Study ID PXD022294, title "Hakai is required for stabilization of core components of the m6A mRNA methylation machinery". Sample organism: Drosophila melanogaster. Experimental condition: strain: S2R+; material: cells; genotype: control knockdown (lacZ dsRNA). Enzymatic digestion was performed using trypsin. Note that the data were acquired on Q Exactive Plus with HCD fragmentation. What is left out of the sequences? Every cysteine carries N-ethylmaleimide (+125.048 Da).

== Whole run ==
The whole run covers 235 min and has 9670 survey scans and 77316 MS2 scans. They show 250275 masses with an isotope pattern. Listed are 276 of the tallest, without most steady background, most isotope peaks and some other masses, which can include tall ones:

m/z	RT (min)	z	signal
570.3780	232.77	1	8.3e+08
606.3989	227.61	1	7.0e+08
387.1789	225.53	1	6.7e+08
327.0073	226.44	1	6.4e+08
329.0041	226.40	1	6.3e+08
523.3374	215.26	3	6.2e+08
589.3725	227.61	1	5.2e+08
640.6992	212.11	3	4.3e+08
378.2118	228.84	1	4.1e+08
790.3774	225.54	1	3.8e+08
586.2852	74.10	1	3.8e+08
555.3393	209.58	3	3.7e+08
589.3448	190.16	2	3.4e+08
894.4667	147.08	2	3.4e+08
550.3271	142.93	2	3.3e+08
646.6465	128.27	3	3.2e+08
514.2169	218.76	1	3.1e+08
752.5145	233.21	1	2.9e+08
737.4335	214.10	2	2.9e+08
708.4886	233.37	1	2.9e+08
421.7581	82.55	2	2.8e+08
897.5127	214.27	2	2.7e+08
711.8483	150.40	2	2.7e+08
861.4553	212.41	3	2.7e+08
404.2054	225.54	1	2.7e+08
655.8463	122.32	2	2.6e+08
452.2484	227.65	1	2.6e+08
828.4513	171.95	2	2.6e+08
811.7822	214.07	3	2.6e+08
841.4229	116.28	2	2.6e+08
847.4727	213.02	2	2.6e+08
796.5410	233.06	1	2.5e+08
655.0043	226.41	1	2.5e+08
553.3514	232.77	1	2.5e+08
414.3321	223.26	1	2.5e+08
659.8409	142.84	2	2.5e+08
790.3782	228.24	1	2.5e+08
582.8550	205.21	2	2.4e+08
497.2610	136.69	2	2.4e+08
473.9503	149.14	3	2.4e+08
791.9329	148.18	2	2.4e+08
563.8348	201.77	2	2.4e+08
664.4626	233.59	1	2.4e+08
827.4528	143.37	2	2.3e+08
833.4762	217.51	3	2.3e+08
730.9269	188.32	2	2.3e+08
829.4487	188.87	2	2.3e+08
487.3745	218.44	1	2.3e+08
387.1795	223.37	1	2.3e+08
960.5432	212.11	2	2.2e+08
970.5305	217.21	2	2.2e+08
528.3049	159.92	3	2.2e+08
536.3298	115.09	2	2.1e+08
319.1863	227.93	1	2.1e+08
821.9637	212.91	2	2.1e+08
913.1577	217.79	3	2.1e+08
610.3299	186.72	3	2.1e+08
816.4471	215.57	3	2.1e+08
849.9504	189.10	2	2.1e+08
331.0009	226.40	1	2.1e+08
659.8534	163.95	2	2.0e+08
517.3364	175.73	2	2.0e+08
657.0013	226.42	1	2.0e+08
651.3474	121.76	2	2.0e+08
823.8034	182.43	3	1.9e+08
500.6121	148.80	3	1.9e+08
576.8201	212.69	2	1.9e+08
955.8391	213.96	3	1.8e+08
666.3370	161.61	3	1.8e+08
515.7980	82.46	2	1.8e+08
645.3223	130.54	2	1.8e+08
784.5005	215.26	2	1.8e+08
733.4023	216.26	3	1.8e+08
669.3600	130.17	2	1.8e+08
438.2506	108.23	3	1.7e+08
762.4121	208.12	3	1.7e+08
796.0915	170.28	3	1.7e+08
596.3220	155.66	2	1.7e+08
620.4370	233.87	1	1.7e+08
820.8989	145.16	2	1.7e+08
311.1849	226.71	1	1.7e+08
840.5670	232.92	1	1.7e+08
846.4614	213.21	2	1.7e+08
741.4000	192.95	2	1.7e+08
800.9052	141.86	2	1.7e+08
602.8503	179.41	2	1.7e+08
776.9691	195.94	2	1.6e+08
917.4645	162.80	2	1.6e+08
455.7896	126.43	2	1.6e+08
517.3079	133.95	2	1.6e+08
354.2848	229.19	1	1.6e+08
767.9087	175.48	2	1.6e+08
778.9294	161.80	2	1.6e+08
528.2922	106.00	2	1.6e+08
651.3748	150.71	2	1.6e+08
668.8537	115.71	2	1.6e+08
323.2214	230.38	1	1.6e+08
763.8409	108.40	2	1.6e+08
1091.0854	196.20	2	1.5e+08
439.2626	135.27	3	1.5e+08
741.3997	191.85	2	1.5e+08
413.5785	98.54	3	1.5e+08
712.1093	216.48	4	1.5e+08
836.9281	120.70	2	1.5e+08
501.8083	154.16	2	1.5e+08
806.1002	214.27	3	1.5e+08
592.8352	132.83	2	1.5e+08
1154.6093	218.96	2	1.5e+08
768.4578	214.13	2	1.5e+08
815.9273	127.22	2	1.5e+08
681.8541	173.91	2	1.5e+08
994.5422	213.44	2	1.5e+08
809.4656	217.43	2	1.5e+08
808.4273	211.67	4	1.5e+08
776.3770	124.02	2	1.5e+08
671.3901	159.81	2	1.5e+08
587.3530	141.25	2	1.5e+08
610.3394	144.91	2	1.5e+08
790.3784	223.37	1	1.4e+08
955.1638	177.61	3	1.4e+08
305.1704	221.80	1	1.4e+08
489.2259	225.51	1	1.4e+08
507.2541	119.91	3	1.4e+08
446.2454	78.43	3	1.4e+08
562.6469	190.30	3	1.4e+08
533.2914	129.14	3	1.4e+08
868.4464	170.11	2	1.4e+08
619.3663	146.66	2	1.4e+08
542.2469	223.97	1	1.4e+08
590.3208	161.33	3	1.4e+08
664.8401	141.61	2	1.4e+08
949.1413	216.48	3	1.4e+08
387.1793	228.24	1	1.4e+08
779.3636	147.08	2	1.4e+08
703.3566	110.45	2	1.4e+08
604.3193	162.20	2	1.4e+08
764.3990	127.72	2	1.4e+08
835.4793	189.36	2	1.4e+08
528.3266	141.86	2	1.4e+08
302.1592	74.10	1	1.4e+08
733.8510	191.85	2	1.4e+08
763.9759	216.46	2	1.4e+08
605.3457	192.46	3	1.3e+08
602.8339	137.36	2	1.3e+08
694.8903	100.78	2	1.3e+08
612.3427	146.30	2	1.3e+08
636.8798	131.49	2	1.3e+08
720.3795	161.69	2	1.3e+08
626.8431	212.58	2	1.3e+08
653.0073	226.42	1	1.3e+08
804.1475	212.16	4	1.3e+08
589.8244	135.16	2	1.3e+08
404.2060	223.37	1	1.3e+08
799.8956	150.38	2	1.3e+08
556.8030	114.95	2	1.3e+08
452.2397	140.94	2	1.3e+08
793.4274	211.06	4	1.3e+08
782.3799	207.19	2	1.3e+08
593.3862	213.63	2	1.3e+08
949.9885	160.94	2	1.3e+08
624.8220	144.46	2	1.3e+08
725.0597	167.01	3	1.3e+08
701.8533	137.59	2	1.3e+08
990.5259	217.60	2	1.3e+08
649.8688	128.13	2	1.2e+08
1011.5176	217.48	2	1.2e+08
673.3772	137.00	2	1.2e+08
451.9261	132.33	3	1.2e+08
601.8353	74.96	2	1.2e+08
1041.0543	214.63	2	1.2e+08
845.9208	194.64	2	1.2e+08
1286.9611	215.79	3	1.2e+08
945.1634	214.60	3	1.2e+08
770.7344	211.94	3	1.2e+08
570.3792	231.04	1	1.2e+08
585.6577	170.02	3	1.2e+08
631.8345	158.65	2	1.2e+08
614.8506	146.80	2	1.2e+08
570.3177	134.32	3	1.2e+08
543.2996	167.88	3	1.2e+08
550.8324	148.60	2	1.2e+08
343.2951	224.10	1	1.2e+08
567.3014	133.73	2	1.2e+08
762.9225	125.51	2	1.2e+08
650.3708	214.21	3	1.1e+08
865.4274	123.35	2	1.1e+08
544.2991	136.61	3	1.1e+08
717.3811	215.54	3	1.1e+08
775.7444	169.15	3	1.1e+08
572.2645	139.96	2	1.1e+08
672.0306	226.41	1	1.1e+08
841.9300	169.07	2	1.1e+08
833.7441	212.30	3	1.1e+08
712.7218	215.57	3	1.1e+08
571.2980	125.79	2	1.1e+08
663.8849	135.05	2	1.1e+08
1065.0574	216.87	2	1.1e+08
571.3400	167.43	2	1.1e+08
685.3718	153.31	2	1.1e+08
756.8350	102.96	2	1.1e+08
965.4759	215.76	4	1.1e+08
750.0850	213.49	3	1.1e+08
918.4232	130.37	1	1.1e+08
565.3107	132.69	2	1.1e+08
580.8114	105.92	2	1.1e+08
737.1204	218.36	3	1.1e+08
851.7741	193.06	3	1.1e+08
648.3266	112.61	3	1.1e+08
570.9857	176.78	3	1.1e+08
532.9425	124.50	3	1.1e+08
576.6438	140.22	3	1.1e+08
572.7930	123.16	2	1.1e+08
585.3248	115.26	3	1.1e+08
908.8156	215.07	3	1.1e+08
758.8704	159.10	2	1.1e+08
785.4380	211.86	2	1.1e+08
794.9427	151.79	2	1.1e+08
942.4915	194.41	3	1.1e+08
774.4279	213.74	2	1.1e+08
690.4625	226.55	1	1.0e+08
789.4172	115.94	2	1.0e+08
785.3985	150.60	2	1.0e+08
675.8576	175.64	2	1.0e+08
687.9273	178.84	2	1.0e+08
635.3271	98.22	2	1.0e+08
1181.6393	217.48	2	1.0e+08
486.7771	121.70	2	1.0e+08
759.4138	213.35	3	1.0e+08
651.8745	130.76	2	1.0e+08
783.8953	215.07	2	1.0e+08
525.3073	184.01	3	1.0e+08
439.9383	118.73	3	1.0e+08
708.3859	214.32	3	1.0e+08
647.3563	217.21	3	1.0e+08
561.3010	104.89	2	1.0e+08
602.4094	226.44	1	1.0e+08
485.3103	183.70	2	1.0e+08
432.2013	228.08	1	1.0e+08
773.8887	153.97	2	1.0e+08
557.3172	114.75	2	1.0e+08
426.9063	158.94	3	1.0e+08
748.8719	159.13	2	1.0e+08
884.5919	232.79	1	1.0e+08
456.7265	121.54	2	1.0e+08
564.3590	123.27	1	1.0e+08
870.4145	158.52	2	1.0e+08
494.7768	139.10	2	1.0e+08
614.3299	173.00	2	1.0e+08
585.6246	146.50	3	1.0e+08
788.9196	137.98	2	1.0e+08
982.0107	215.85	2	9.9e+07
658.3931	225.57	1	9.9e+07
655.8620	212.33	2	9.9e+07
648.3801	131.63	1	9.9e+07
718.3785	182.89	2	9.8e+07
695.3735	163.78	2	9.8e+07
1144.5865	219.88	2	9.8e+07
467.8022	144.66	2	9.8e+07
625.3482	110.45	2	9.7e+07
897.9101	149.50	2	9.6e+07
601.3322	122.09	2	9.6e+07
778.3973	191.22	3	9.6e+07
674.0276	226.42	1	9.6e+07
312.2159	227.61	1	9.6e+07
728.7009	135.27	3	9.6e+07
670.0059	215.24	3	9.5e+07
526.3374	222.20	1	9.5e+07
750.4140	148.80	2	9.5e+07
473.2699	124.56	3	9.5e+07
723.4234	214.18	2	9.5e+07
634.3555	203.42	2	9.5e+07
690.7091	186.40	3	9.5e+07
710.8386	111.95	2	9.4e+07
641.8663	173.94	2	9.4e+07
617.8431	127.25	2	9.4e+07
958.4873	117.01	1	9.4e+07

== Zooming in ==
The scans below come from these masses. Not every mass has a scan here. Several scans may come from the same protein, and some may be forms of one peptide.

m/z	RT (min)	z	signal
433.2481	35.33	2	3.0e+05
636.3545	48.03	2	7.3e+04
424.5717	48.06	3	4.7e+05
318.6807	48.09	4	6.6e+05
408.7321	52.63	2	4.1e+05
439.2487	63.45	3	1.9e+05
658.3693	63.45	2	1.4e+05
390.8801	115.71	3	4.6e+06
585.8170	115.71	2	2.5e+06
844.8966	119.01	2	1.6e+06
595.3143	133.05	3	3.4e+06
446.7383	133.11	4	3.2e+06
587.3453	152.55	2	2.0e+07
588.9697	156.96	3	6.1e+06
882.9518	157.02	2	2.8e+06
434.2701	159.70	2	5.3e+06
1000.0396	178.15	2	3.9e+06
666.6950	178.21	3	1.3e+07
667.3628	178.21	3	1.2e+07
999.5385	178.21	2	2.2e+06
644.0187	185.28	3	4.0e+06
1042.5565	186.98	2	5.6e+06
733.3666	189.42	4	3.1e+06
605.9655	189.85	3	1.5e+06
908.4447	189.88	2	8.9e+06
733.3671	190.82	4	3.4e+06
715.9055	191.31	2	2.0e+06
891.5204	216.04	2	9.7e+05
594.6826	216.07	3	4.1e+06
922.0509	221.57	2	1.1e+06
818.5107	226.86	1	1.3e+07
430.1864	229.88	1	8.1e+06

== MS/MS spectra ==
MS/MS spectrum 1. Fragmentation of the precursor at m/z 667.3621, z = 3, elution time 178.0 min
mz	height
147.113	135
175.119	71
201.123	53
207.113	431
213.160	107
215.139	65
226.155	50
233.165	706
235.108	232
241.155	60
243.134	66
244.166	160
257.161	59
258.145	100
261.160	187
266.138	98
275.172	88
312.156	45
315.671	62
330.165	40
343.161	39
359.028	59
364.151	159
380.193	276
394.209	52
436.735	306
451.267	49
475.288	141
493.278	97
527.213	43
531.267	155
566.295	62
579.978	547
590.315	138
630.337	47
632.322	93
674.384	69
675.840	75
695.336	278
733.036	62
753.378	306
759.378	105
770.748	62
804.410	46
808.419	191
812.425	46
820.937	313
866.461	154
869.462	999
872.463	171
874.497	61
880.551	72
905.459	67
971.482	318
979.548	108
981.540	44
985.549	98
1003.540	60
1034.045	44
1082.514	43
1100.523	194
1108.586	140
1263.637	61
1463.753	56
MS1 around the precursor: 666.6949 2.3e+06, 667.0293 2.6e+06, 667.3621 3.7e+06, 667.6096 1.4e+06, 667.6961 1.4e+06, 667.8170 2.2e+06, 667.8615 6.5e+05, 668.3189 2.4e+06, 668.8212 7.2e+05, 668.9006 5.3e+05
Leading candidate: FLPPAQHVELLYDSLQK with an M+2 precursor (99%)
Source protein: Ectopic P granules protein 5 homolog (Epg5, Q9VE34)
Ion assignments:
m/z 147.113: y1
m/z 201.123: internal SL
m/z 215.139: internal EL-CO
m/z 233.165: a2
m/z 243.134: internal EL
m/z 257.161: y2-H2O
m/z 258.145: y2-NH3
m/z 261.160: b2
m/z 275.172: y2
m/z 394.209: internal PPAQ
m/z 475.288: y4
m/z 531.267: internal PPAQH
m/z 579.978: y15+++
m/z 590.315: y5
m/z 630.337: internal PPAQHV
m/z 753.378: y6
m/z 812.425: y14-NH3++
m/z 820.937: y14++
m/z 866.461: y7
m/z 869.462: y15++
m/z 979.548: y8
m/z 1108.586: y9

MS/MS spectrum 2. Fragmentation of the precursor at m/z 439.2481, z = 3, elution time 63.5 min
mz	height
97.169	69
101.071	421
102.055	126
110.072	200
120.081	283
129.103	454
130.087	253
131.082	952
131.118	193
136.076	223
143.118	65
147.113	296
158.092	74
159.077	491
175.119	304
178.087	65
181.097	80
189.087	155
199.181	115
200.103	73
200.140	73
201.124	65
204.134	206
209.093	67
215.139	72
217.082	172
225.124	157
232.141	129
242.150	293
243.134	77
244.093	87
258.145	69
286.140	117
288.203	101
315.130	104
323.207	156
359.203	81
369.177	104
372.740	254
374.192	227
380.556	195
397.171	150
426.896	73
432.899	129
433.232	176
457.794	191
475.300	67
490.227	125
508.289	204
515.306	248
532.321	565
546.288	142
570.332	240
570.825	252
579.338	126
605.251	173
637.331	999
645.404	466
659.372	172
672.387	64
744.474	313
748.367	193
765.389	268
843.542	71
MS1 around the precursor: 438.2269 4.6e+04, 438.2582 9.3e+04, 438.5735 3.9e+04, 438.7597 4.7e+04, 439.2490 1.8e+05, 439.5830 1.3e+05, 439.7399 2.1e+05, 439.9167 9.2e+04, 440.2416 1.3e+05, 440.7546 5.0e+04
Leading candidate: SAQDAVVLGTAKR (99%)
Source protein: Ectopic P granules protein 5 homolog (Epg5, Q9VE34)
Ion assignments:
m/z 101.071: immonium Q
m/z 131.082: a2
m/z 158.092: y1-NH3
m/z 159.077: b2
m/z 175.119: y1
m/z 286.140: internal DAV
m/z 315.130: internal AQD
m/z 323.207: y6++
m/z 372.740: y7++
m/z 457.794: y9++
m/z 475.300: y4
m/z 515.306: y10++
m/z 532.321: y5
m/z 570.332: y11-H2O++
m/z 570.825: y11-NH3++
m/z 579.338: y11++
m/z 645.404: y6
m/z 744.474: y7
m/z 843.542: y8

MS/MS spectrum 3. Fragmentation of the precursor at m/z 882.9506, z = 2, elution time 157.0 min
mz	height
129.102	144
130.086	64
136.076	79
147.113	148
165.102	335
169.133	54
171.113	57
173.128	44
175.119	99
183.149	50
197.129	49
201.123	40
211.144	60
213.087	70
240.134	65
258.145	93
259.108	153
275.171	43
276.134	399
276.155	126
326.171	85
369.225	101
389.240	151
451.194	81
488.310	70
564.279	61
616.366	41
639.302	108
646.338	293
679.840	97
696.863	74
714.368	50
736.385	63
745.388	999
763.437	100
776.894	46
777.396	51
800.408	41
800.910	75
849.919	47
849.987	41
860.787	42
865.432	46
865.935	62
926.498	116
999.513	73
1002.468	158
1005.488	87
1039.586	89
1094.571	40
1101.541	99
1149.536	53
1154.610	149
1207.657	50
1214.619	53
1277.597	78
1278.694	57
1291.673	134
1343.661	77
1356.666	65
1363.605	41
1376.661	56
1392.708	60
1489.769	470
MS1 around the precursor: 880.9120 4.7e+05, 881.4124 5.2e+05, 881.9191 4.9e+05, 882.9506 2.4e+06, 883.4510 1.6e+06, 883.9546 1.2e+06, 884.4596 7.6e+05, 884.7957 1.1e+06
Leading candidate: FQPTHDLYFQVLEK (99%)
Source protein: Ectopic P granules protein 5 homolog (Epg5, Q9VE34)
Ion assignments:
m/z 129.102: y1-H2O
m/z 130.086: y1-NH3
m/z 136.076: immonium Y
m/z 147.113: y1
m/z 258.145: y2-H2O
m/z 259.108: b2-NH3
m/z 276.134: b2
m/z 276.155: y2
m/z 389.240: y3
m/z 451.194: internal PTHD
m/z 488.310: y4
m/z 564.279: internal PTHDL
m/z 616.366: y5
m/z 639.302: b10++
m/z 646.338: y10++
m/z 696.863: y11++
m/z 763.437: y6
m/z 800.408: y13-H2O++
m/z 800.910: y13-NH3++
m/z 926.498: y7
m/z 1002.468: b8
m/z 1039.586: y8
m/z 1149.536: b9
m/z 1154.610: y9
m/z 1277.597: b10
m/z 1291.673: y10
m/z 1376.661: b11
m/z 1392.708: y11

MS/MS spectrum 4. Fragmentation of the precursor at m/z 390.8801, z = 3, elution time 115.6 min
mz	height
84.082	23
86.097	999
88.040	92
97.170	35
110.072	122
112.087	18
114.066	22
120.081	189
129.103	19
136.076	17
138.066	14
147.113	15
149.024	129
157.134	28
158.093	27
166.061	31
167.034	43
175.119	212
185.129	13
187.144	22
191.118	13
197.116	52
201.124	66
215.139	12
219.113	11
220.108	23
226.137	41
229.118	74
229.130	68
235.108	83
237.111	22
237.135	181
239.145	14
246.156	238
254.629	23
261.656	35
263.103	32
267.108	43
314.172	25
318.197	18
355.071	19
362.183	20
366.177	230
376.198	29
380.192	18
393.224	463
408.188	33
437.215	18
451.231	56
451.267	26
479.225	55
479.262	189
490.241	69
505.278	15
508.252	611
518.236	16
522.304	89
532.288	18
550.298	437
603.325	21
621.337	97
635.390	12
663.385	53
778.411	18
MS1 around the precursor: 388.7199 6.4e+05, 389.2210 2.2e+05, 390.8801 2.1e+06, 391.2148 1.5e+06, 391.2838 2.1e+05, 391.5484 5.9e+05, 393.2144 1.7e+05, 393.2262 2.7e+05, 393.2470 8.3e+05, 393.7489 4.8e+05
Leading candidate: VHELALDFAR (99%)
Source protein: Ectopic P granules protein 5 homolog (Epg5, Q9VE34)
Ion assignments:
m/z 86.097: immonium L/I
m/z 88.040: immonium D
m/z 110.072: immonium H
m/z 112.087: immonium R-NH3
m/z 120.081: immonium F
m/z 157.134: internal LA-CO
m/z 158.093: y1-NH3
m/z 175.119: y1
m/z 185.129: internal LA
m/z 191.118: internal FA-CO
m/z 197.116: y3++
m/z 201.124: internal LD-CO
m/z 219.113: internal FA
m/z 229.118: internal LD
m/z 229.130: y2-NH3
m/z 235.108: internal DF-CO
m/z 237.135: b2
m/z 246.156: y2
m/z 254.629: y4++
m/z 263.103: internal DF
m/z 267.108: internal HE
m/z 314.172: internal ELA
m/z 362.183: internal HEL-H2O
m/z 366.177: b3
m/z 376.198: y3-NH3
m/z 380.192: internal HEL
m/z 393.224: y3
m/z 451.231: internal HELA
m/z 451.267: a4
m/z 479.262: b4
m/z 490.241: y4-H2O
m/z 508.252: y4
m/z 522.304: a5
m/z 532.288: b5-H2O
m/z 550.298: b5
m/z 603.325: y5-H2O
m/z 621.337: y5
m/z 635.390: a6
m/z 663.385: b6
m/z 778.411: b7

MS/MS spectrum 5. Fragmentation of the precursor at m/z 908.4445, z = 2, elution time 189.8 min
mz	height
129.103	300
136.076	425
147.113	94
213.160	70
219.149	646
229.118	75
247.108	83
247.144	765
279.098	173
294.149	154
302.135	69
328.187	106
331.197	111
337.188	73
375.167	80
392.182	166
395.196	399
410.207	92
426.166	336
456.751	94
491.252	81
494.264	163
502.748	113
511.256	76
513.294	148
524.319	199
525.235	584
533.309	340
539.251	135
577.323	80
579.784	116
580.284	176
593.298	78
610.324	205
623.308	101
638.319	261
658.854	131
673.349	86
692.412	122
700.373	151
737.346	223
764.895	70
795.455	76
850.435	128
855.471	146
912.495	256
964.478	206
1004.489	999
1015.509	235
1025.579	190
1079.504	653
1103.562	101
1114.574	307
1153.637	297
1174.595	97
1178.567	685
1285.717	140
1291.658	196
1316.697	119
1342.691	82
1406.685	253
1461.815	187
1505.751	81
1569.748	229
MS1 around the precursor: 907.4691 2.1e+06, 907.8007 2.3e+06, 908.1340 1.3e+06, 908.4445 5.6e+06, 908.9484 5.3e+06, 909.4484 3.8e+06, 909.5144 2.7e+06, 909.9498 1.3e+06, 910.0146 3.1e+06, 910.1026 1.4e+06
Leading candidate: VFYDIVDNLNEVTM[Oxidation]K (99%)
Source protein: Ectopic P granules protein 5 homolog (Epg5, Q9VE34)
Ion assignments:
m/z 129.103: y1-H2O
m/z 136.076: immonium Y
m/z 147.113: y1
m/z 213.160: internal IV
m/z 219.149: a2
m/z 229.118: internal DI
m/z 247.144: b2
m/z 279.098: internal YD
m/z 294.149: y2
m/z 328.187: internal DIV
m/z 331.197: y3-CH4SO
m/z 392.182: internal YDI
m/z 395.196: y3
m/z 410.207: b3
m/z 426.166: internal FYD
m/z 491.252: internal YDIV
m/z 494.264: y4
m/z 525.235: b4
m/z 539.251: internal FYDI
m/z 610.324: a5
m/z 623.308: y5
m/z 638.319: b5
m/z 673.349: y6-CH4SO
m/z 737.346: y6
m/z 850.435: y7
m/z 964.478: y8
m/z 1015.509: y9-CH4SO
m/z 1079.504: y9
m/z 1114.574: y10-CH4SO
m/z 1178.567: y10
m/z 1291.658: y11
m/z 1342.691: y12-CH4SO
m/z 1406.685: y12
m/z 1505.751: y13-CH4SO
m/z 1569.748: y13

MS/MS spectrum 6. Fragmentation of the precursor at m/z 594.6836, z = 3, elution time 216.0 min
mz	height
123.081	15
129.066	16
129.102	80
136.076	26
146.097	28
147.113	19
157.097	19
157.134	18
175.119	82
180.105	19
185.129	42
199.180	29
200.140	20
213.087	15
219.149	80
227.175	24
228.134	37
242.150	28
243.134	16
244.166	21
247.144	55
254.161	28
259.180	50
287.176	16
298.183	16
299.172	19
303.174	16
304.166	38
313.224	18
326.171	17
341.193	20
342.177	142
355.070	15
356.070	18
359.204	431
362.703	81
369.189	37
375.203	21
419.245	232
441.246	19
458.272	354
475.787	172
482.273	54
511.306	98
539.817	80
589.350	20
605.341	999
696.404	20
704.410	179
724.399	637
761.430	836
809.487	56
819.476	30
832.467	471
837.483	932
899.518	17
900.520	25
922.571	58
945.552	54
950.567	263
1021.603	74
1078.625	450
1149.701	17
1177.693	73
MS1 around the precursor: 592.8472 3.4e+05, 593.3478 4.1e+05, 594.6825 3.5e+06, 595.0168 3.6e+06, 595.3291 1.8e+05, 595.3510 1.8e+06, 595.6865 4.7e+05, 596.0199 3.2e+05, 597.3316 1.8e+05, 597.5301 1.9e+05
Leading candidate: RPDLLELLAGVFVPSR (90%)
Source protein: Ectopic P granules protein 5 homolog (Epg5, Q9VE34)
Ion assignments:
m/z 129.066: internal AG
m/z 129.102: internal GV-CO
m/z 157.097: internal GV
m/z 157.134: internal LA-CO
m/z 175.119: y1
m/z 180.105: y3++
m/z 185.129: internal LA
m/z 199.180: internal LL-CO
m/z 213.087: internal PD
m/z 219.149: internal VF-CO
m/z 227.175: internal LL
m/z 228.134: internal AGV
m/z 242.150: internal LAG
m/z 243.134: internal LE
m/z 247.144: internal VF
m/z 254.161: b2
m/z 298.183: b5++
m/z 303.174: y5++
m/z 304.166: internal GVF
m/z 326.171: internal PDL
m/z 341.193: a3
m/z 342.177: y3-NH3
m/z 359.204: y3
m/z 362.703: b6++
m/z 369.189: b3
m/z 375.203: internal AGVF
m/z 419.245: b7++
m/z 441.246: y4-NH3
m/z 458.272: y4
m/z 475.787: b8++
m/z 482.273: b4
m/z 511.306: b9++
m/z 539.817: b10++
m/z 589.350: b11++
m/z 605.341: y5
m/z 696.404: a6
m/z 704.410: y6
m/z 724.399: b6
m/z 761.430: y7
m/z 809.487: a7
m/z 819.476: b7-H2O
m/z 832.467: y8
m/z 837.483: b7
m/z 922.571: a8
m/z 945.552: y9
m/z 950.567: b8
m/z 1021.603: b9
m/z 1078.625: b10
m/z 1149.701: a11
m/z 1177.693: b11

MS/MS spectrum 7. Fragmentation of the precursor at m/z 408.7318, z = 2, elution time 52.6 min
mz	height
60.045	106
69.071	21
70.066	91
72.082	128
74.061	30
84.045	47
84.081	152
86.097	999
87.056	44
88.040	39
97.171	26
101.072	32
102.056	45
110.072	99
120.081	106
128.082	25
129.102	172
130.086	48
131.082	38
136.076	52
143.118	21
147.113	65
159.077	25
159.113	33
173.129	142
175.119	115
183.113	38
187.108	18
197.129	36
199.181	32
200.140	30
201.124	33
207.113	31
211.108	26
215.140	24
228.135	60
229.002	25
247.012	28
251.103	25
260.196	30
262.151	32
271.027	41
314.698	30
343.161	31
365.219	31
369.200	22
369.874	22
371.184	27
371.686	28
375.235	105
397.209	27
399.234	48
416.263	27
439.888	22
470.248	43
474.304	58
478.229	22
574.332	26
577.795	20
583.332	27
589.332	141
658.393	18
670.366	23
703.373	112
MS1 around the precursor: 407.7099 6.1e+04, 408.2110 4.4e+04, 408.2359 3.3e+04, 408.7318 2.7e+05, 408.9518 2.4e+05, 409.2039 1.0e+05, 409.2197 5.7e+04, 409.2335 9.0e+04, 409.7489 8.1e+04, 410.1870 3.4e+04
Leading candidate: INDVISR (99%)
Source protein: Ectopic P granules protein 5 homolog (Epg5, Q9VE34)
Ion assignments:
m/z 60.045: immonium S
m/z 72.082: immonium V
m/z 86.097: immonium L/I
m/z 87.056: immonium N
m/z 88.040: immonium D
m/z 173.129: internal IS-CO
m/z 175.119: y1
m/z 183.113: internal IS-H2O
m/z 200.140: a2
m/z 201.124: internal IS
m/z 211.108: b2-NH3
m/z 228.135: b2
m/z 262.151: y2
m/z 343.161: b3
m/z 375.235: y3
m/z 474.304: y4
m/z 589.332: y5
m/z 703.373: y6

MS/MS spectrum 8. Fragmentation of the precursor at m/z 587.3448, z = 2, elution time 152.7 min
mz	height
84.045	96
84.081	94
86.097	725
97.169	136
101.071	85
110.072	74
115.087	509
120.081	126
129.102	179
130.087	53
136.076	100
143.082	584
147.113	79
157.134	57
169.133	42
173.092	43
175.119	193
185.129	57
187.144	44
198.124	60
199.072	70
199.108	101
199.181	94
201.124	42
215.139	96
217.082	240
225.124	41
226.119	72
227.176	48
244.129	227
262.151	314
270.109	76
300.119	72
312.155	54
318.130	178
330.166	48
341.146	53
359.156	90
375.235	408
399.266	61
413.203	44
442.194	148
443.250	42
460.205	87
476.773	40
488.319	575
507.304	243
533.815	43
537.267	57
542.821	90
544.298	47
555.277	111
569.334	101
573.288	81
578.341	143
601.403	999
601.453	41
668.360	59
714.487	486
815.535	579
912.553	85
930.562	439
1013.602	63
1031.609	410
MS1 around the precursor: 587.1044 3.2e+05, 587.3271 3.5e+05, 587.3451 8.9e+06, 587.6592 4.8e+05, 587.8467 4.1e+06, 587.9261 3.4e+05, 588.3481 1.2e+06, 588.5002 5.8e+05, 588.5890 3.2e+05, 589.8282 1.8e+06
Leading candidate: AATDTLLLLSR (99%)
Source protein: Ectopic P granules protein 5 homolog (Epg5, Q9VE34)
Ion assignments:
m/z 86.097: immonium L/I
m/z 115.087: a2
m/z 143.082: b2
m/z 173.092: internal AT
m/z 175.119: y1
m/z 187.144: internal TL-CO
m/z 199.072: internal TD-H2O
m/z 199.181: internal LL-CO
m/z 201.124: internal LS
m/z 215.139: internal TL
m/z 217.082: internal TD
m/z 226.119: b3-H2O
m/z 227.176: internal LL
m/z 244.129: b3
m/z 262.151: y2
m/z 300.119: internal TDT-H2O
m/z 312.155: internal DTL-H2O
m/z 318.130: internal TDT
m/z 330.166: internal DTL
m/z 341.146: b4-H2O
m/z 359.156: b4
m/z 375.235: y3
m/z 399.266: y7-H2O++
m/z 442.194: b5-H2O
m/z 443.250: internal DTLL
m/z 460.205: b5
m/z 488.319: y4
m/z 507.304: y9-H2O++
m/z 542.821: y10-H2O++
m/z 555.277: b6-H2O
m/z 573.288: b6
m/z 578.341: prec-H2O++
m/z 601.403: y5
m/z 668.360: b7-H2O
m/z 714.487: y6
m/z 815.535: y7
m/z 930.562: y8
m/z 1013.602: y9-H2O
m/z 1031.609: y9

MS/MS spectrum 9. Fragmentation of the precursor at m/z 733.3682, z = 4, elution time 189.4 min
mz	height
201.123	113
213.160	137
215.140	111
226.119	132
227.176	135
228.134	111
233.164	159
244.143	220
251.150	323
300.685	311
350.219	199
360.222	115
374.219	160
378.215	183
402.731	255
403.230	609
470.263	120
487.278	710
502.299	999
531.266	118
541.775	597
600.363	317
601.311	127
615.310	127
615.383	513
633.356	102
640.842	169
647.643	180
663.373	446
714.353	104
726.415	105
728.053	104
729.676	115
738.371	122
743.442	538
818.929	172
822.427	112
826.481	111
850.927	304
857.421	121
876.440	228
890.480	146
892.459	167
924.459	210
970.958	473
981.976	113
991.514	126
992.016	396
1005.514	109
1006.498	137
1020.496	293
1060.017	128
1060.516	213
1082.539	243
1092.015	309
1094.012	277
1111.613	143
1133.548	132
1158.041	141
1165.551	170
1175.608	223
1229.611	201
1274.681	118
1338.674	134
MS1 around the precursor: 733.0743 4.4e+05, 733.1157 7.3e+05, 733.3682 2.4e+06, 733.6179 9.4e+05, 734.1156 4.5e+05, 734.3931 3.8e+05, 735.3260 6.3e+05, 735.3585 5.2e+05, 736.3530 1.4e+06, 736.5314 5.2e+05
Leading candidate: HLVHIFGYDFPQHYGEVM[Oxidation]QLVLDR with an M+1 precursor (99%)
Source protein: Ectopic P granules protein 5 homolog (Epg5, Q9VE34)
Ion assignments:
m/z 213.160: internal LV
m/z 226.119: internal PQ
m/z 244.143: b4++
m/z 251.150: b2
m/z 300.685: b5++
m/z 350.219: b3
m/z 374.219: b6++
m/z 402.731: b7++
m/z 403.230: y3
m/z 487.278: b4
m/z 502.299: y4
m/z 531.266: b13+++
m/z 541.775: b9++
m/z 600.363: b5
m/z 615.310: b10++
m/z 615.383: y5
m/z 647.643: b16+++
m/z 726.415: y6-NH3
m/z 729.676: b18+++
m/z 738.371: y12++
m/z 743.442: y6
m/z 818.929: y14-CH4SO++
m/z 826.481: y7-CH4SO
m/z 850.927: y14++
m/z 890.480: y7
m/z 892.459: y15-CH4SO++
m/z 924.459: y15++
m/z 970.958: b16++
m/z 981.976: y16++
m/z 1020.496: b17++
m/z 1060.017: y18-CH4SO++
m/z 1060.516: y18-CH4SO++ 13C
m/z 1082.539: b9
m/z 1092.015: y18++
m/z 1094.012: b18++
m/z 1111.613: y10-CH4SO
m/z 1133.548: y19-CH4SO++
m/z 1158.041: b19++
m/z 1165.551: y19++
m/z 1175.608: y10
m/z 1229.611: b10
m/z 1274.681: y11-CH4SO
m/z 1338.674: y11

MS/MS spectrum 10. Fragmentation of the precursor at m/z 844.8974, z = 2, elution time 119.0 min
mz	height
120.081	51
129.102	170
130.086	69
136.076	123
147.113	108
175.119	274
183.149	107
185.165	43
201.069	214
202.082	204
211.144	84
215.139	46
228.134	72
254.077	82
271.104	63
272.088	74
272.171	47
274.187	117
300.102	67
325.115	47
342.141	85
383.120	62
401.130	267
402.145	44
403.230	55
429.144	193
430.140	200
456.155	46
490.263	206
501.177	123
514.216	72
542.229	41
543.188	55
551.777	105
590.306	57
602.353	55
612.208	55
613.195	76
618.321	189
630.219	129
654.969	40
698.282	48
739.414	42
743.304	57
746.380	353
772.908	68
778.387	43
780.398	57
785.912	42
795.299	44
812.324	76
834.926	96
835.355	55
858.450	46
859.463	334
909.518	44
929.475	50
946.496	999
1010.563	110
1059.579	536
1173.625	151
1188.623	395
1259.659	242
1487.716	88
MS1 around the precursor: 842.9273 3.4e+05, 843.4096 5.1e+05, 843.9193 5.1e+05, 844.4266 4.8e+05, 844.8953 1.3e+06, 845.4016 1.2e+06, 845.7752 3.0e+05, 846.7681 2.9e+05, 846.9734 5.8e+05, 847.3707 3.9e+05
Leading candidate: SNCAELSLQQSEVR (99%)
Source protein: Ectopic P granules protein 5 homolog (Epg5, Q9VE34)
Ion assignments:
m/z 175.119: y1
m/z 202.082: b2
m/z 274.187: y2
m/z 300.102: internal CA
m/z 402.145: a3
m/z 403.230: y3
m/z 429.144: internal CAE
m/z 430.140: b3
m/z 490.263: y4
m/z 501.177: b4
m/z 542.229: internal CAEL
m/z 543.188: internal NCAE
m/z 612.208: b5-H2O
m/z 613.195: b5-NH3
m/z 618.321: y5
m/z 630.219: b5
m/z 743.304: b6
m/z 746.380: y6
m/z 812.324: b7-H2O
m/z 859.463: y7
m/z 929.475: y8-NH3
m/z 946.496: y8
m/z 1059.579: y9
m/z 1188.623: y10
m/z 1259.659: y11
m/z 1487.716: y12

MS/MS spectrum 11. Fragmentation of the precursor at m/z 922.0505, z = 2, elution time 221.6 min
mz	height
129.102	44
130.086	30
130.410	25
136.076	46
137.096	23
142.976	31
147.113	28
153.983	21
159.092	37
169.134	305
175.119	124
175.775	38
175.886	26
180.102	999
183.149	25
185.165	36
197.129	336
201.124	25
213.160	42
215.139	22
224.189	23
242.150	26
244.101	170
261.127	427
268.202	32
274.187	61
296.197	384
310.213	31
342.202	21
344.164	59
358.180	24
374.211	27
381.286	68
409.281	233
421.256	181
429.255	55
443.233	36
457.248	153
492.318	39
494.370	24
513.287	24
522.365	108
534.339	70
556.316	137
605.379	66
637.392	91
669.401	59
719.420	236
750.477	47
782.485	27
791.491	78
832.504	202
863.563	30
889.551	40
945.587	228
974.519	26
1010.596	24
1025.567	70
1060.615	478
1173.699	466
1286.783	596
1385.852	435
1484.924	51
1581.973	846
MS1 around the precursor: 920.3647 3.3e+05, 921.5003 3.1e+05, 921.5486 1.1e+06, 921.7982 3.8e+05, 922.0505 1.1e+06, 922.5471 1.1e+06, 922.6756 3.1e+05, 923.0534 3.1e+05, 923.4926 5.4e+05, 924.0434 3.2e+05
Leading candidate: LM[Oxidation]PVVLLDLLNALFVR with an M+1 precursor (99%)
Source protein: Ectopic P granules protein 5 homolog (Epg5, Q9VE34)
Ion assignments:
m/z 175.119: y1
m/z 185.165: internal VL-CO
m/z 197.129: b2-CH4SO
m/z 213.160: internal VL
m/z 261.127: b2
m/z 274.187: y2
m/z 296.197: internal PVV
m/z 342.202: internal LLD
m/z 344.164: internal M[Oxidation]PV
m/z 358.180: b3
m/z 409.281: internal PVVL
m/z 421.256: y3
m/z 429.255: a4
m/z 443.233: internal M[Oxidation]PVV
m/z 457.248: b4
m/z 492.318: b5-CH4SO
m/z 522.365: internal PVVLL
m/z 534.339: y4
m/z 556.316: b5
m/z 605.379: y5
m/z 637.392: internal PVVLLD
m/z 669.401: b6
m/z 719.420: y6
m/z 782.485: b7
m/z 791.491: y14++
m/z 832.504: y7
m/z 889.551: prec-CH4SO++
m/z 945.587: y8
m/z 1010.596: b9
m/z 1060.615: y9
m/z 1173.699: y10
m/z 1286.783: y11
m/z 1385.852: y12
m/z 1484.924: y13
m/z 1581.973: y14

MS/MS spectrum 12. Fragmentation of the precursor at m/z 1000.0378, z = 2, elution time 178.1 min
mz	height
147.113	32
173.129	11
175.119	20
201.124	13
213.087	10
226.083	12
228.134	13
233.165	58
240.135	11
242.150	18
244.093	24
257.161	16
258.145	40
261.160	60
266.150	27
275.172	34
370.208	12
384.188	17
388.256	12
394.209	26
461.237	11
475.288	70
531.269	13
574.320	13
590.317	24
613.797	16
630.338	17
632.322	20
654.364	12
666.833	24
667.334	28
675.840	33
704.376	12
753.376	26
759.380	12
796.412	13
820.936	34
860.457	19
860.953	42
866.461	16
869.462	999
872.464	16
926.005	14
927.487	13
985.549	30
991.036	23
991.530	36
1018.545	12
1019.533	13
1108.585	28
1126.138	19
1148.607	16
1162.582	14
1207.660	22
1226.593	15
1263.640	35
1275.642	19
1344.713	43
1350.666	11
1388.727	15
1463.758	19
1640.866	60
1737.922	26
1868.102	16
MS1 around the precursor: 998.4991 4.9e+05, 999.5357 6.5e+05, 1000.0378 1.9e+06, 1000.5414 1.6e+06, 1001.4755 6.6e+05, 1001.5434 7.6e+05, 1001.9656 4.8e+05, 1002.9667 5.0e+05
Leading candidate: FLPPAQHVELLYDSLQK with an M+1 precursor (99%)
Source protein: Ectopic P granules protein 5 homolog (Epg5, Q9VE34)
Ion assignments:
m/z 147.113: y1
m/z 173.129: internal SL-CO
m/z 201.124: internal SL
m/z 233.165: a2
m/z 242.150: internal LQ
m/z 257.161: y2-H2O
m/z 258.145: y2-NH3
m/z 261.160: b2
m/z 266.150: internal PPA
m/z 275.172: y2
m/z 388.256: y3
m/z 394.209: internal PPAQ
m/z 475.288: y4
m/z 531.269: internal PPAQH
m/z 590.317: y5
m/z 630.338: internal PPAQHV
m/z 654.364: b6
m/z 753.376: y6
m/z 820.936: y14++
m/z 860.457: y15-H2O++
m/z 860.953: y15-NH3++
m/z 866.461: y7
m/z 869.462: y15++
m/z 926.005: y16++
m/z 991.530: a9
m/z 1019.533: b9
m/z 1108.585: y9
m/z 1207.660: y10
m/z 1344.713: y11
m/z 1640.866: y14
m/z 1737.922: y15

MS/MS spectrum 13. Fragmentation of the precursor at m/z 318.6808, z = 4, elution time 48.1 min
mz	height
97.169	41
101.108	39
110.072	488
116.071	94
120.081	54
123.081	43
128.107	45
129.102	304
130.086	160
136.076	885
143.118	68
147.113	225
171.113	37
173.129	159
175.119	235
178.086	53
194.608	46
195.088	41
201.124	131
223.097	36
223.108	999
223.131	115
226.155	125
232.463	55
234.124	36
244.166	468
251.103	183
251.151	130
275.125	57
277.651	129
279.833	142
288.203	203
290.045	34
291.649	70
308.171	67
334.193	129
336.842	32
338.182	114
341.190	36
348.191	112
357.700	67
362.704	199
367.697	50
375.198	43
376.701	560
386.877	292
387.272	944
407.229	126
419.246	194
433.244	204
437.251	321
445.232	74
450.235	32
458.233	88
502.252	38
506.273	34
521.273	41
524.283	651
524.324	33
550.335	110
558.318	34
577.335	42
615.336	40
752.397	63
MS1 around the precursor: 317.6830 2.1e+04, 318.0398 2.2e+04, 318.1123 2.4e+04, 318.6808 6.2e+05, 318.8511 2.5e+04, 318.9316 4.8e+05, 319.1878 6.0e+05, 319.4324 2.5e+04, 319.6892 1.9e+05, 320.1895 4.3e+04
Leading candidate: LHHGLHGLYPK (99%)
Source protein: Ectopic P granules protein 5 homolog (Epg5, Q9VE34)
Ion assignments:
m/z 101.108: immonium K
m/z 110.072: immonium H
m/z 129.102: y1-H2O
m/z 130.086: y1-NH3
m/z 136.076: immonium Y
m/z 147.113: y1
m/z 194.608: b3++
m/z 226.155: y2-H2O
m/z 232.463: b6+++
m/z 244.166: y2
m/z 251.151: b2
m/z 308.171: internal HGL
m/z 341.190: y9+++
m/z 348.191: b6++
m/z 357.700: y6++
m/z 367.697: b7-H2O++
m/z 376.701: b7++
m/z 386.877: y10+++
m/z 407.229: y3
m/z 433.244: b8++
m/z 445.232: b4
m/z 558.318: b5
m/z 577.335: y5
m/z 752.397: b7

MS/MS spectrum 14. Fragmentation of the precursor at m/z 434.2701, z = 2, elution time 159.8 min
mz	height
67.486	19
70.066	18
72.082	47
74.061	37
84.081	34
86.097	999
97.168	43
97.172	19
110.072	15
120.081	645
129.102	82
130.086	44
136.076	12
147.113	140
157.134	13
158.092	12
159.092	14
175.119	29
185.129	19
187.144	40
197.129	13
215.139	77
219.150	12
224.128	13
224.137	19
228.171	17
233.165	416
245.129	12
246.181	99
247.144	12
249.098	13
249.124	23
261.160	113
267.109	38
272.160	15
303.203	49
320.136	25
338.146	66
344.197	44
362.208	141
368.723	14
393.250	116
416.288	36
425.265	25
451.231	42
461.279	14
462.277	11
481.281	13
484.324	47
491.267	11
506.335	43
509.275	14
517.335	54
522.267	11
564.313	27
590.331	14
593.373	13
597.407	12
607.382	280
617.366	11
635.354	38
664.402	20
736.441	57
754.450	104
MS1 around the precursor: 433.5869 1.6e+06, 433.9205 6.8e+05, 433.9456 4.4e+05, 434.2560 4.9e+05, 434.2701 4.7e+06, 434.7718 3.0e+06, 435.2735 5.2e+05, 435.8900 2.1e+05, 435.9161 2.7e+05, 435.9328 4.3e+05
Leading candidate: LFTIFVK (99%)
Source protein: Ectopic P granules protein 5 homolog (Epg5, Q9VE34)
Ion assignments:
m/z 72.082: immonium V
m/z 74.061: immonium T
m/z 84.081: immonium K-NH3
m/z 86.097: immonium L/I
m/z 120.081: immonium F
m/z 129.102: y1-H2O
m/z 130.086: y1-NH3
m/z 147.113: y1
m/z 187.144: internal TI-CO
m/z 197.129: internal TI-H2O
m/z 215.139: internal TI
m/z 219.150: internal FV-CO
m/z 228.171: y2-H2O
m/z 233.165: a2
m/z 246.181: y2
m/z 247.144: internal FV
m/z 249.124: internal FT
m/z 261.160: b2
m/z 344.197: b3-H2O
m/z 362.208: b3
m/z 368.723: y6-H2O++
m/z 393.250: y3
m/z 425.265: prec-H2O++
m/z 461.279: internal TIFV
m/z 506.335: y4
m/z 509.275: internal FTIF
m/z 607.382: y5
m/z 736.441: y6-H2O
m/z 754.450: y6

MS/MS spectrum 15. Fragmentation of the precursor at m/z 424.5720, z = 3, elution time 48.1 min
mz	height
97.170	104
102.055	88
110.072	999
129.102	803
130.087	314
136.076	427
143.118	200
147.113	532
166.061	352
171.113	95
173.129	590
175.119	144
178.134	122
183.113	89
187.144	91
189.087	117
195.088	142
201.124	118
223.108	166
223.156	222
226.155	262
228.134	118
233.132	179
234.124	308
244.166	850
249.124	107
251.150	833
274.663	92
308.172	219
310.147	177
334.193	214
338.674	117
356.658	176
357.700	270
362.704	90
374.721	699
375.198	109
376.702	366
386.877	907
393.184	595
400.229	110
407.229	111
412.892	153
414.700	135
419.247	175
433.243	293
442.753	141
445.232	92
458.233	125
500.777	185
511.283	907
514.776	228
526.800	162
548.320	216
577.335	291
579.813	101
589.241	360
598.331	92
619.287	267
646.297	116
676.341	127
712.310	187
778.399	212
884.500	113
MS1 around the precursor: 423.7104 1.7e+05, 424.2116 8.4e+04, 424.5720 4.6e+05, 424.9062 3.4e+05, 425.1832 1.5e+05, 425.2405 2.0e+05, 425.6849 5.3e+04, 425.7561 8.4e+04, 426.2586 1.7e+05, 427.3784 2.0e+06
The same neutral mass as scan 13, at another charge and at about the same time. Shared peaks include scan 13's b7++, b8++, y1, y2, y3, y5, y6++ and y10+++.
Leading candidate: LHHGLHGLYPK (99%)
Source protein: Ectopic P granules protein 5 homolog (Epg5, Q9VE34)
Ion assignments:
m/z 110.072: immonium H
m/z 129.102: y1-H2O
m/z 130.087: y1-NH3
m/z 136.076: immonium Y
m/z 143.118: internal GL-CO
m/z 147.113: y1
m/z 171.113: internal GL
m/z 195.088: internal HG
m/z 223.156: a2
m/z 226.155: y2-H2O
m/z 244.166: y2
m/z 251.150: b2
m/z 308.172: internal HGL
m/z 357.700: y6++
m/z 376.702: b7++
m/z 386.877: y10+++
m/z 407.229: y3
m/z 433.243: b8++
m/z 442.753: y8++
m/z 445.232: b4
m/z 511.283: y9++
m/z 514.776: b9++
m/z 577.335: y5
m/z 579.813: y10++
m/z 884.500: y8

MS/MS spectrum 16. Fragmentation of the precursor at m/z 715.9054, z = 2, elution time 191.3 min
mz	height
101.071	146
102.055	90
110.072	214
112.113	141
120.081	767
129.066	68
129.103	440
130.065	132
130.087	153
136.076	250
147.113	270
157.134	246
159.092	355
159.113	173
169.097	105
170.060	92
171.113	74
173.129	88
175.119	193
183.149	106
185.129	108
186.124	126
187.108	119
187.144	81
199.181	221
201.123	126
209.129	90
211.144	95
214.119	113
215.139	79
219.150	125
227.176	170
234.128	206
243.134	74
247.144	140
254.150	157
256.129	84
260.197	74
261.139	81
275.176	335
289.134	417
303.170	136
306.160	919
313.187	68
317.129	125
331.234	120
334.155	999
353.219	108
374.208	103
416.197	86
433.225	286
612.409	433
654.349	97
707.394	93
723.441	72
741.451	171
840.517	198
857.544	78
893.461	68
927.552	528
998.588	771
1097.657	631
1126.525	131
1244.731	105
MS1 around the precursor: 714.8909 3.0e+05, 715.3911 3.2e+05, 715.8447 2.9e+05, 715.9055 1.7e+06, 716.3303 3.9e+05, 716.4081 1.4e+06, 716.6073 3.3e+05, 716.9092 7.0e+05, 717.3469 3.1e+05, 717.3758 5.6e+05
Leading candidate: WFVASVEPAIALK (99%)
Source protein: Ectopic P granules protein 5 homolog (Epg5, Q9VE34)
Ion assignments:
m/z 102.055: immonium E
m/z 120.081: immonium F
m/z 129.103: y1-H2O
m/z 130.087: y1-NH3
m/z 147.113: y1
m/z 157.134: internal AI-CO
m/z 159.092: immonium W
m/z 159.113: internal SV-CO
m/z 169.097: internal PA
m/z 171.113: internal VA
m/z 185.129: internal AI
m/z 187.108: internal SV
m/z 219.150: internal FV-CO
m/z 247.144: internal FV
m/z 260.197: y2
m/z 306.160: a2
m/z 331.234: y3
m/z 334.155: b2
m/z 353.219: internal PAIA
m/z 433.225: b3
m/z 612.409: y6
m/z 707.394: prec-NH3++
m/z 723.441: y7-H2O
m/z 741.451: y7
m/z 840.517: y8
m/z 927.552: y9
m/z 998.588: y10
m/z 1097.657: y11
m/z 1244.731: y12

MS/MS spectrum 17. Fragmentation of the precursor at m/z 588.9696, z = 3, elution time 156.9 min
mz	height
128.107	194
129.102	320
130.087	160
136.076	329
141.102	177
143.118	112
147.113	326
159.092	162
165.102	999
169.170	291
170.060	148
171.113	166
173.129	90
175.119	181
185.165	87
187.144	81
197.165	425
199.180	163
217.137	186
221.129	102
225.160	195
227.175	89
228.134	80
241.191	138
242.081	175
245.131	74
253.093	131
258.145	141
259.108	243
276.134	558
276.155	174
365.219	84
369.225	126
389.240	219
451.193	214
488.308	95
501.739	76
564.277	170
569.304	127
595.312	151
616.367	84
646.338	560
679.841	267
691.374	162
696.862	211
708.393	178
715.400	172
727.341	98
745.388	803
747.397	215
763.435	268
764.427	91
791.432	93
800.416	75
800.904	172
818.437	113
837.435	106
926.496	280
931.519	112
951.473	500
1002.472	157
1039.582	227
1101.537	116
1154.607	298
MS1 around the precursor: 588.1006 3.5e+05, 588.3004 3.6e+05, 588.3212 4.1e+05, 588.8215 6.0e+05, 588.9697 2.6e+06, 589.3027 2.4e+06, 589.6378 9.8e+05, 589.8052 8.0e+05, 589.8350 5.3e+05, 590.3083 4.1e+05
Same neutral mass as scan 3, in a different charge state and at about the same time. Shared peaks include scan 3's y4, y5, y6, y7, y8, y9, y10++ and y11++.
Leading candidate: FQPTHDLYFQVLEK (99%)
Source protein: Ectopic P granules protein 5 homolog (Epg5, Q9VE34)
Ion assignments:
m/z 129.102: y1-H2O
m/z 130.087: y1-NH3
m/z 136.076: immonium Y
m/z 147.113: y1
m/z 228.134: internal QV
m/z 253.093: internal HD
m/z 258.145: y2-H2O
m/z 259.108: b2-NH3
m/z 276.134: b2
m/z 276.155: y2
m/z 389.240: y3
m/z 451.193: internal PTHD
m/z 488.308: y4
m/z 501.739: b8++
m/z 564.277: internal PTHDL
m/z 616.367: y5
m/z 646.338: y10++
m/z 696.862: y11++
m/z 727.341: internal PTHDLY
m/z 763.435: y6
m/z 800.416: y13-H2O++
m/z 926.496: y7
m/z 1002.472: b8
m/z 1039.582: y8
m/z 1154.607: y9

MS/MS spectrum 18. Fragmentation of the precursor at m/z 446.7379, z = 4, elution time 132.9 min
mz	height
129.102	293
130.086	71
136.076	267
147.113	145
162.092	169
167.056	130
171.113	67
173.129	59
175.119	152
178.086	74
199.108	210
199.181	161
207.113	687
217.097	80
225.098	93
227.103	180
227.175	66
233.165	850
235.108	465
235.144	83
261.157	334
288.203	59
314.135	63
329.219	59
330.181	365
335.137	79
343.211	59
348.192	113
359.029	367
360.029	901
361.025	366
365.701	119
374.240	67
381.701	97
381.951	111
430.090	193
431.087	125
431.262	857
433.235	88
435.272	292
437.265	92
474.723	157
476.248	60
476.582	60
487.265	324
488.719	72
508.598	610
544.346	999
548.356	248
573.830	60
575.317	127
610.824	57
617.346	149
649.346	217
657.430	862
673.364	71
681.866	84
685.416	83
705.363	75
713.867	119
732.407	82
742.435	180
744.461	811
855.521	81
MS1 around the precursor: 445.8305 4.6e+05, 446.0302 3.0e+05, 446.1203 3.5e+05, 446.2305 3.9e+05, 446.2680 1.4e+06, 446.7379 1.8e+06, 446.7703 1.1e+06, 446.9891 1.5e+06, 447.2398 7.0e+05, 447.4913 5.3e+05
Leading candidate: FLPESHAM[Oxidation]LGHIFIR (99%)
Source protein: Ectopic P granules protein 5 homolog (Epg5, Q9VE34)
Ion assignments:
m/z 175.119: y1
m/z 233.165: a2
m/z 261.157: b2
m/z 288.203: y2
m/z 314.135: internal PES
m/z 343.211: y5++
m/z 381.701: y13++++
m/z 381.951: y13++++ 13C
m/z 433.235: y11+++
m/z 435.272: y3
m/z 476.248: y12+++
m/z 476.582: y12+++ 13C
m/z 508.598: y13+++
m/z 548.356: y4
m/z 617.346: y11-CH4SO++
m/z 649.346: y11++
m/z 681.866: y12-CH4SO++
m/z 685.416: y5
m/z 713.867: y12++
m/z 742.435: y6
m/z 855.521: y7

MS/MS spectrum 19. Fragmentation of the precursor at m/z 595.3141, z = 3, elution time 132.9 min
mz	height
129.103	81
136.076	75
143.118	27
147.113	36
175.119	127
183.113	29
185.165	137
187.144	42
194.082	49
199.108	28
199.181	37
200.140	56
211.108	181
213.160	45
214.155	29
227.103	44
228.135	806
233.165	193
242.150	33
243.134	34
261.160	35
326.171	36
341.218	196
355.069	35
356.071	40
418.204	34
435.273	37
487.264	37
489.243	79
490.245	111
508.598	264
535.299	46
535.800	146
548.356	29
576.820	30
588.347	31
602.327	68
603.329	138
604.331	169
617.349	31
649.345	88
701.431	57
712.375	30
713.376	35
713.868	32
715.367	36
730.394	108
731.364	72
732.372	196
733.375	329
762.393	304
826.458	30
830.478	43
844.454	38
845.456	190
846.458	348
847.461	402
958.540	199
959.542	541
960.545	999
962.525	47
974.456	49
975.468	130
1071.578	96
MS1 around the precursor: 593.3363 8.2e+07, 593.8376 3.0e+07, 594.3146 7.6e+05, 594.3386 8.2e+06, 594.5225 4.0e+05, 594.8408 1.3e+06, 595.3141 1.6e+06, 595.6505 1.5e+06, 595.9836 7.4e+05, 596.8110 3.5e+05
The same neutral mass as scan 18, at another charge and at about the same time. Recurring here: scan 18's b2, y1, y3, y4, y11++, y12++ and y13+++.
Leading candidate: FLPESHAM[Oxidation]LGHIFIR (90%)
Source protein: Ectopic P granules protein 5 homolog (Epg5, Q9VE34)
Ion assignments:
m/z 175.119: y1
m/z 233.165: a2
m/z 261.160: b2
m/z 435.273: y3
m/z 508.598: y13+++
m/z 548.356: y4
m/z 617.349: y11-CH4SO++
m/z 649.345: y11++
m/z 713.868: y12++
m/z 730.394: y13-CH4SO++
m/z 762.393: y13++

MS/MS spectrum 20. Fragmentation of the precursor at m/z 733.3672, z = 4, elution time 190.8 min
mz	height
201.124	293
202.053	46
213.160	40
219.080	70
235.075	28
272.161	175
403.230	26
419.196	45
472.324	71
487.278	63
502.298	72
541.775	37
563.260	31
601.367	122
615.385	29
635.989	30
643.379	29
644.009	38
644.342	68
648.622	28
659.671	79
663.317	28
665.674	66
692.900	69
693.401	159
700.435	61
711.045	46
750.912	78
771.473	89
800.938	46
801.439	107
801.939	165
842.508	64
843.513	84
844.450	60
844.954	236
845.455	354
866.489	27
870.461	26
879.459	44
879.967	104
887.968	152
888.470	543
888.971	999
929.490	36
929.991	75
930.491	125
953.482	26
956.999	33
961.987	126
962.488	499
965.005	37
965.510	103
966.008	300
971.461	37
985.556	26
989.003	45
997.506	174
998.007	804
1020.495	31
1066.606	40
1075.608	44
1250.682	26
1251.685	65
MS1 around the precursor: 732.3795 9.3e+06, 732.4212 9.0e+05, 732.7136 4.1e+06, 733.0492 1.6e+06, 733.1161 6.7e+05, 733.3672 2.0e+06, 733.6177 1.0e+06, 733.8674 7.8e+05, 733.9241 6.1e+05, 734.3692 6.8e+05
Leading candidate: HLVHIFGYDFPQHYGEVM[Oxidation]QLVLDR with an M+1 precursor (45%)
Source protein: Ectopic P granules protein 5 homolog (Epg5, Q9VE34), if the peptide is right
Ion assignments:
m/z 403.230: y3
m/z 487.278: b4
m/z 502.298: y4
m/z 541.775: b9++
m/z 615.385: y5
m/z 1020.495: b17++

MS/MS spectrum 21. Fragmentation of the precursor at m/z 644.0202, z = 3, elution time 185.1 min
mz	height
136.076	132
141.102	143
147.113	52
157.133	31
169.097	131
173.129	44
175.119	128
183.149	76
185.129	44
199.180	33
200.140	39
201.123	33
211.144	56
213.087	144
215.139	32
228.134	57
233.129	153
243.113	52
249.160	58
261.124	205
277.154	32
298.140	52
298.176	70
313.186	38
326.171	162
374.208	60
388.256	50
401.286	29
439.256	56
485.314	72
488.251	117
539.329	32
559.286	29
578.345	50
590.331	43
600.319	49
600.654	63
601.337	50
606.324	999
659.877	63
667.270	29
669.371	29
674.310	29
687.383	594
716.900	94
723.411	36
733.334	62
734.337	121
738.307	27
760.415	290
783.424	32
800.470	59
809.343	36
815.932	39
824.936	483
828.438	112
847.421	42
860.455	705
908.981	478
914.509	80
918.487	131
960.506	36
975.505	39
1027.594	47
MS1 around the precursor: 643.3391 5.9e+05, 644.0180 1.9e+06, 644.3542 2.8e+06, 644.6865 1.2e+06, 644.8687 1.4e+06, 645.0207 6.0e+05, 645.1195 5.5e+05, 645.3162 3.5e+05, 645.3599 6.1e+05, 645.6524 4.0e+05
Leading candidate: IPAESNYADRAVLELLR (99%)
Source protein: Ectopic P granules protein 5 homolog (Epg5, Q9VE34)
Ion assignments:
m/z 136.076: immonium Y
m/z 175.119: y1
m/z 183.149: a2
m/z 211.144: b2
m/z 298.140: internal PAE
m/z 401.286: y3
m/z 485.314: y8++
m/z 578.345: y10++
m/z 606.324: y16+++
m/z 659.877: y11++
m/z 716.900: y12++
m/z 760.415: y13++
m/z 815.932: y14-H2O++
m/z 824.936: y14++
m/z 860.455: y15++
m/z 908.981: y16++

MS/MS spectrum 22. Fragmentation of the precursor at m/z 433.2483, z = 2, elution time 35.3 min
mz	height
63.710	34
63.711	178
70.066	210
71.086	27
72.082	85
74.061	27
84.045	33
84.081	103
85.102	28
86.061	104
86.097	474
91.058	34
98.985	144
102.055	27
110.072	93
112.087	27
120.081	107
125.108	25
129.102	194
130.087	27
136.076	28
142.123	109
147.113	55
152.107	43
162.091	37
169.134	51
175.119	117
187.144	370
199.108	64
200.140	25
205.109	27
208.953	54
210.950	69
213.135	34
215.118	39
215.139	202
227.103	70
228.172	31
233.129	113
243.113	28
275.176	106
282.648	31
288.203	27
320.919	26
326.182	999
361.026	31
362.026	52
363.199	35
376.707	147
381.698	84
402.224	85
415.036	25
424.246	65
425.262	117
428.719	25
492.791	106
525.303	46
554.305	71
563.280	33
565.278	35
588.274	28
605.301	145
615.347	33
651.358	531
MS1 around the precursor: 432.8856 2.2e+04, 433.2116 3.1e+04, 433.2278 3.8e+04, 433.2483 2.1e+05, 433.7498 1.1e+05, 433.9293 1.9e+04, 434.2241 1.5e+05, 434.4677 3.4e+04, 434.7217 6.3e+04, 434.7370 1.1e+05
Leading candidate: LTPEHIR (99%)
Source protein: Ectopic P granules protein 5 homolog (Epg5, Q9VE34)
Ion assignments:
m/z 70.066: immonium P
m/z 74.061: immonium T
m/z 84.045: immonium E-H2O
m/z 86.097: immonium L/I
m/z 102.055: immonium E
m/z 110.072: immonium H
m/z 112.087: immonium R-NH3
m/z 175.119: y1
m/z 187.144: a2
m/z 199.108: internal TP
m/z 215.139: b2
m/z 227.103: internal PE
m/z 288.203: y2
m/z 326.182: y5++
m/z 376.707: y6++
m/z 424.246: prec-H2O++
m/z 425.262: y3
m/z 554.305: y4
m/z 651.358: y5

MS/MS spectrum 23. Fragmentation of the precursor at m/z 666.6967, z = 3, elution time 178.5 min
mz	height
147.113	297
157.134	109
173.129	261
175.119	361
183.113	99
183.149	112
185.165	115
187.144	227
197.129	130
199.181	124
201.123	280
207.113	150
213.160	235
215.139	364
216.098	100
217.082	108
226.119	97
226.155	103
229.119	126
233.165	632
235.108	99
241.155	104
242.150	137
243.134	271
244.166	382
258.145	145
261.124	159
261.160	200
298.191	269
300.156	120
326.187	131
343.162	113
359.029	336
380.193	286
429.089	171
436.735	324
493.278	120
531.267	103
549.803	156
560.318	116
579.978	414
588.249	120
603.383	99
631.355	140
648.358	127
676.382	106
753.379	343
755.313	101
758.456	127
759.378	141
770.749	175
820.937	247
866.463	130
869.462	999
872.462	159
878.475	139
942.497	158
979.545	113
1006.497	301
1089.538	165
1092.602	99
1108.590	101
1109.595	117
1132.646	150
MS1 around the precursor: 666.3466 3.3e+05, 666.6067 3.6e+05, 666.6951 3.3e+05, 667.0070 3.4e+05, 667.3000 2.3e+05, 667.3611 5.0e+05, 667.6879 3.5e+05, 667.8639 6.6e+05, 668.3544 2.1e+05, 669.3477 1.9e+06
Leading candidate: FLPPAQHVELLYDSLQK (90%)
Source protein: Ectopic P granules protein 5 homolog (Epg5, Q9VE34)
Ion assignments:
m/z 147.113: y1
m/z 233.165: a2
m/z 258.145: y2-NH3
m/z 261.160: b2
m/z 531.267: internal PPAQH
m/z 579.978: y15+++
m/z 753.379: y6
m/z 820.937: y14++
m/z 866.463: y7
m/z 869.462: y15++
m/z 979.545: y8
m/z 1108.590: y9
m/z 1109.595: y9 13C

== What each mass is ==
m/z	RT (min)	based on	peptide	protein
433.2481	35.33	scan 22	LTPEHIR	Epg5
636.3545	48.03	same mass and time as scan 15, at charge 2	LHHGLHGLYPK	Epg5
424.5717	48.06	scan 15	LHHGLHGLYPK	Epg5
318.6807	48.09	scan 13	LHHGLHGLYPK	Epg5
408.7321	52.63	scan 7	INDVISR	Epg5
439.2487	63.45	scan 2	SAQDAVVLGTAKR	Epg5
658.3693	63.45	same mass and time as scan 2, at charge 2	SAQDAVVLGTAKR	Epg5
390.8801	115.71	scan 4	VHELALDFAR	Epg5
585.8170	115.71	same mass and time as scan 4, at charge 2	VHELALDFAR	Epg5
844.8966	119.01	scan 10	SNCAELSLQQSEVR	Epg5
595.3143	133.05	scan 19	FLPESHAM[Oxidation]LGHIFIR	Epg5
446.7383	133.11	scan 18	FLPESHAM[Oxidation]LGHIFIR	Epg5
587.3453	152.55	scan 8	AATDTLLLLSR	Epg5
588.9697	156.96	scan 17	FQPTHDLYFQVLEK	Epg5
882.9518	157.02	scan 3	FQPTHDLYFQVLEK	Epg5
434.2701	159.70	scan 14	LFTIFVK	Epg5
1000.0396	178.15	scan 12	FLPPAQHVELLYDSLQK with an M+1 precursor	Epg5
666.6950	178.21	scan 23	FLPPAQHVELLYDSLQK	Epg5
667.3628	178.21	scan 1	FLPPAQHVELLYDSLQK with an M+2 precursor	Epg5
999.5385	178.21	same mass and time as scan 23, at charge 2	FLPPAQHVELLYDSLQK	Epg5
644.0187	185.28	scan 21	IPAESNYADRAVLELLR	Epg5
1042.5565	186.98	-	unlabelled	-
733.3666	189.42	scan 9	HLVHIFGYDFPQHYGEVM[Oxidation]QLVLDR with an M+1 precursor	Epg5
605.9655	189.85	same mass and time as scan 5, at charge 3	VFYDIVDNLNEVTM[Oxidation]K	Epg5
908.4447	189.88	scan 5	VFYDIVDNLNEVTM[Oxidation]K	Epg5
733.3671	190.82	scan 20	HLVHIFGYDFPQHYGEVM[Oxidation]QLVLDR with an M+1 precursor (only a guess)	Epg5, if the peptide is right
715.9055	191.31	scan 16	WFVASVEPAIALK	Epg5
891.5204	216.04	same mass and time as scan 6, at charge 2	RPDLLELLAGVFVPSR	Epg5
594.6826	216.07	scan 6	RPDLLELLAGVFVPSR	Epg5
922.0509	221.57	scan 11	LM[Oxidation]PVVLLDLLNALFVR with an M+1 precursor	Epg5
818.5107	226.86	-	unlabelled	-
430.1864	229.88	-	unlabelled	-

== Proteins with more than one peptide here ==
- Scans 1, 2, 3, 4, 5, 6, 7, 8, 9, 10, 11, 12, 13, 14, 15, 16, 17, 18, 19, 21, 22 and 23: 17 peptides of Ectopic P granules protein 5 homolog (Epg5, Q9VE34). These scans cover residues 1466-1479, 1534-1562, 1585-1600, 1678-1701, 1707-1746, 1755-1765, 1772-1782, 1931-1962, 1982-1988, 2027-2056 and 2066-2078 of its 2455 residues. Scan 20 may belong here too.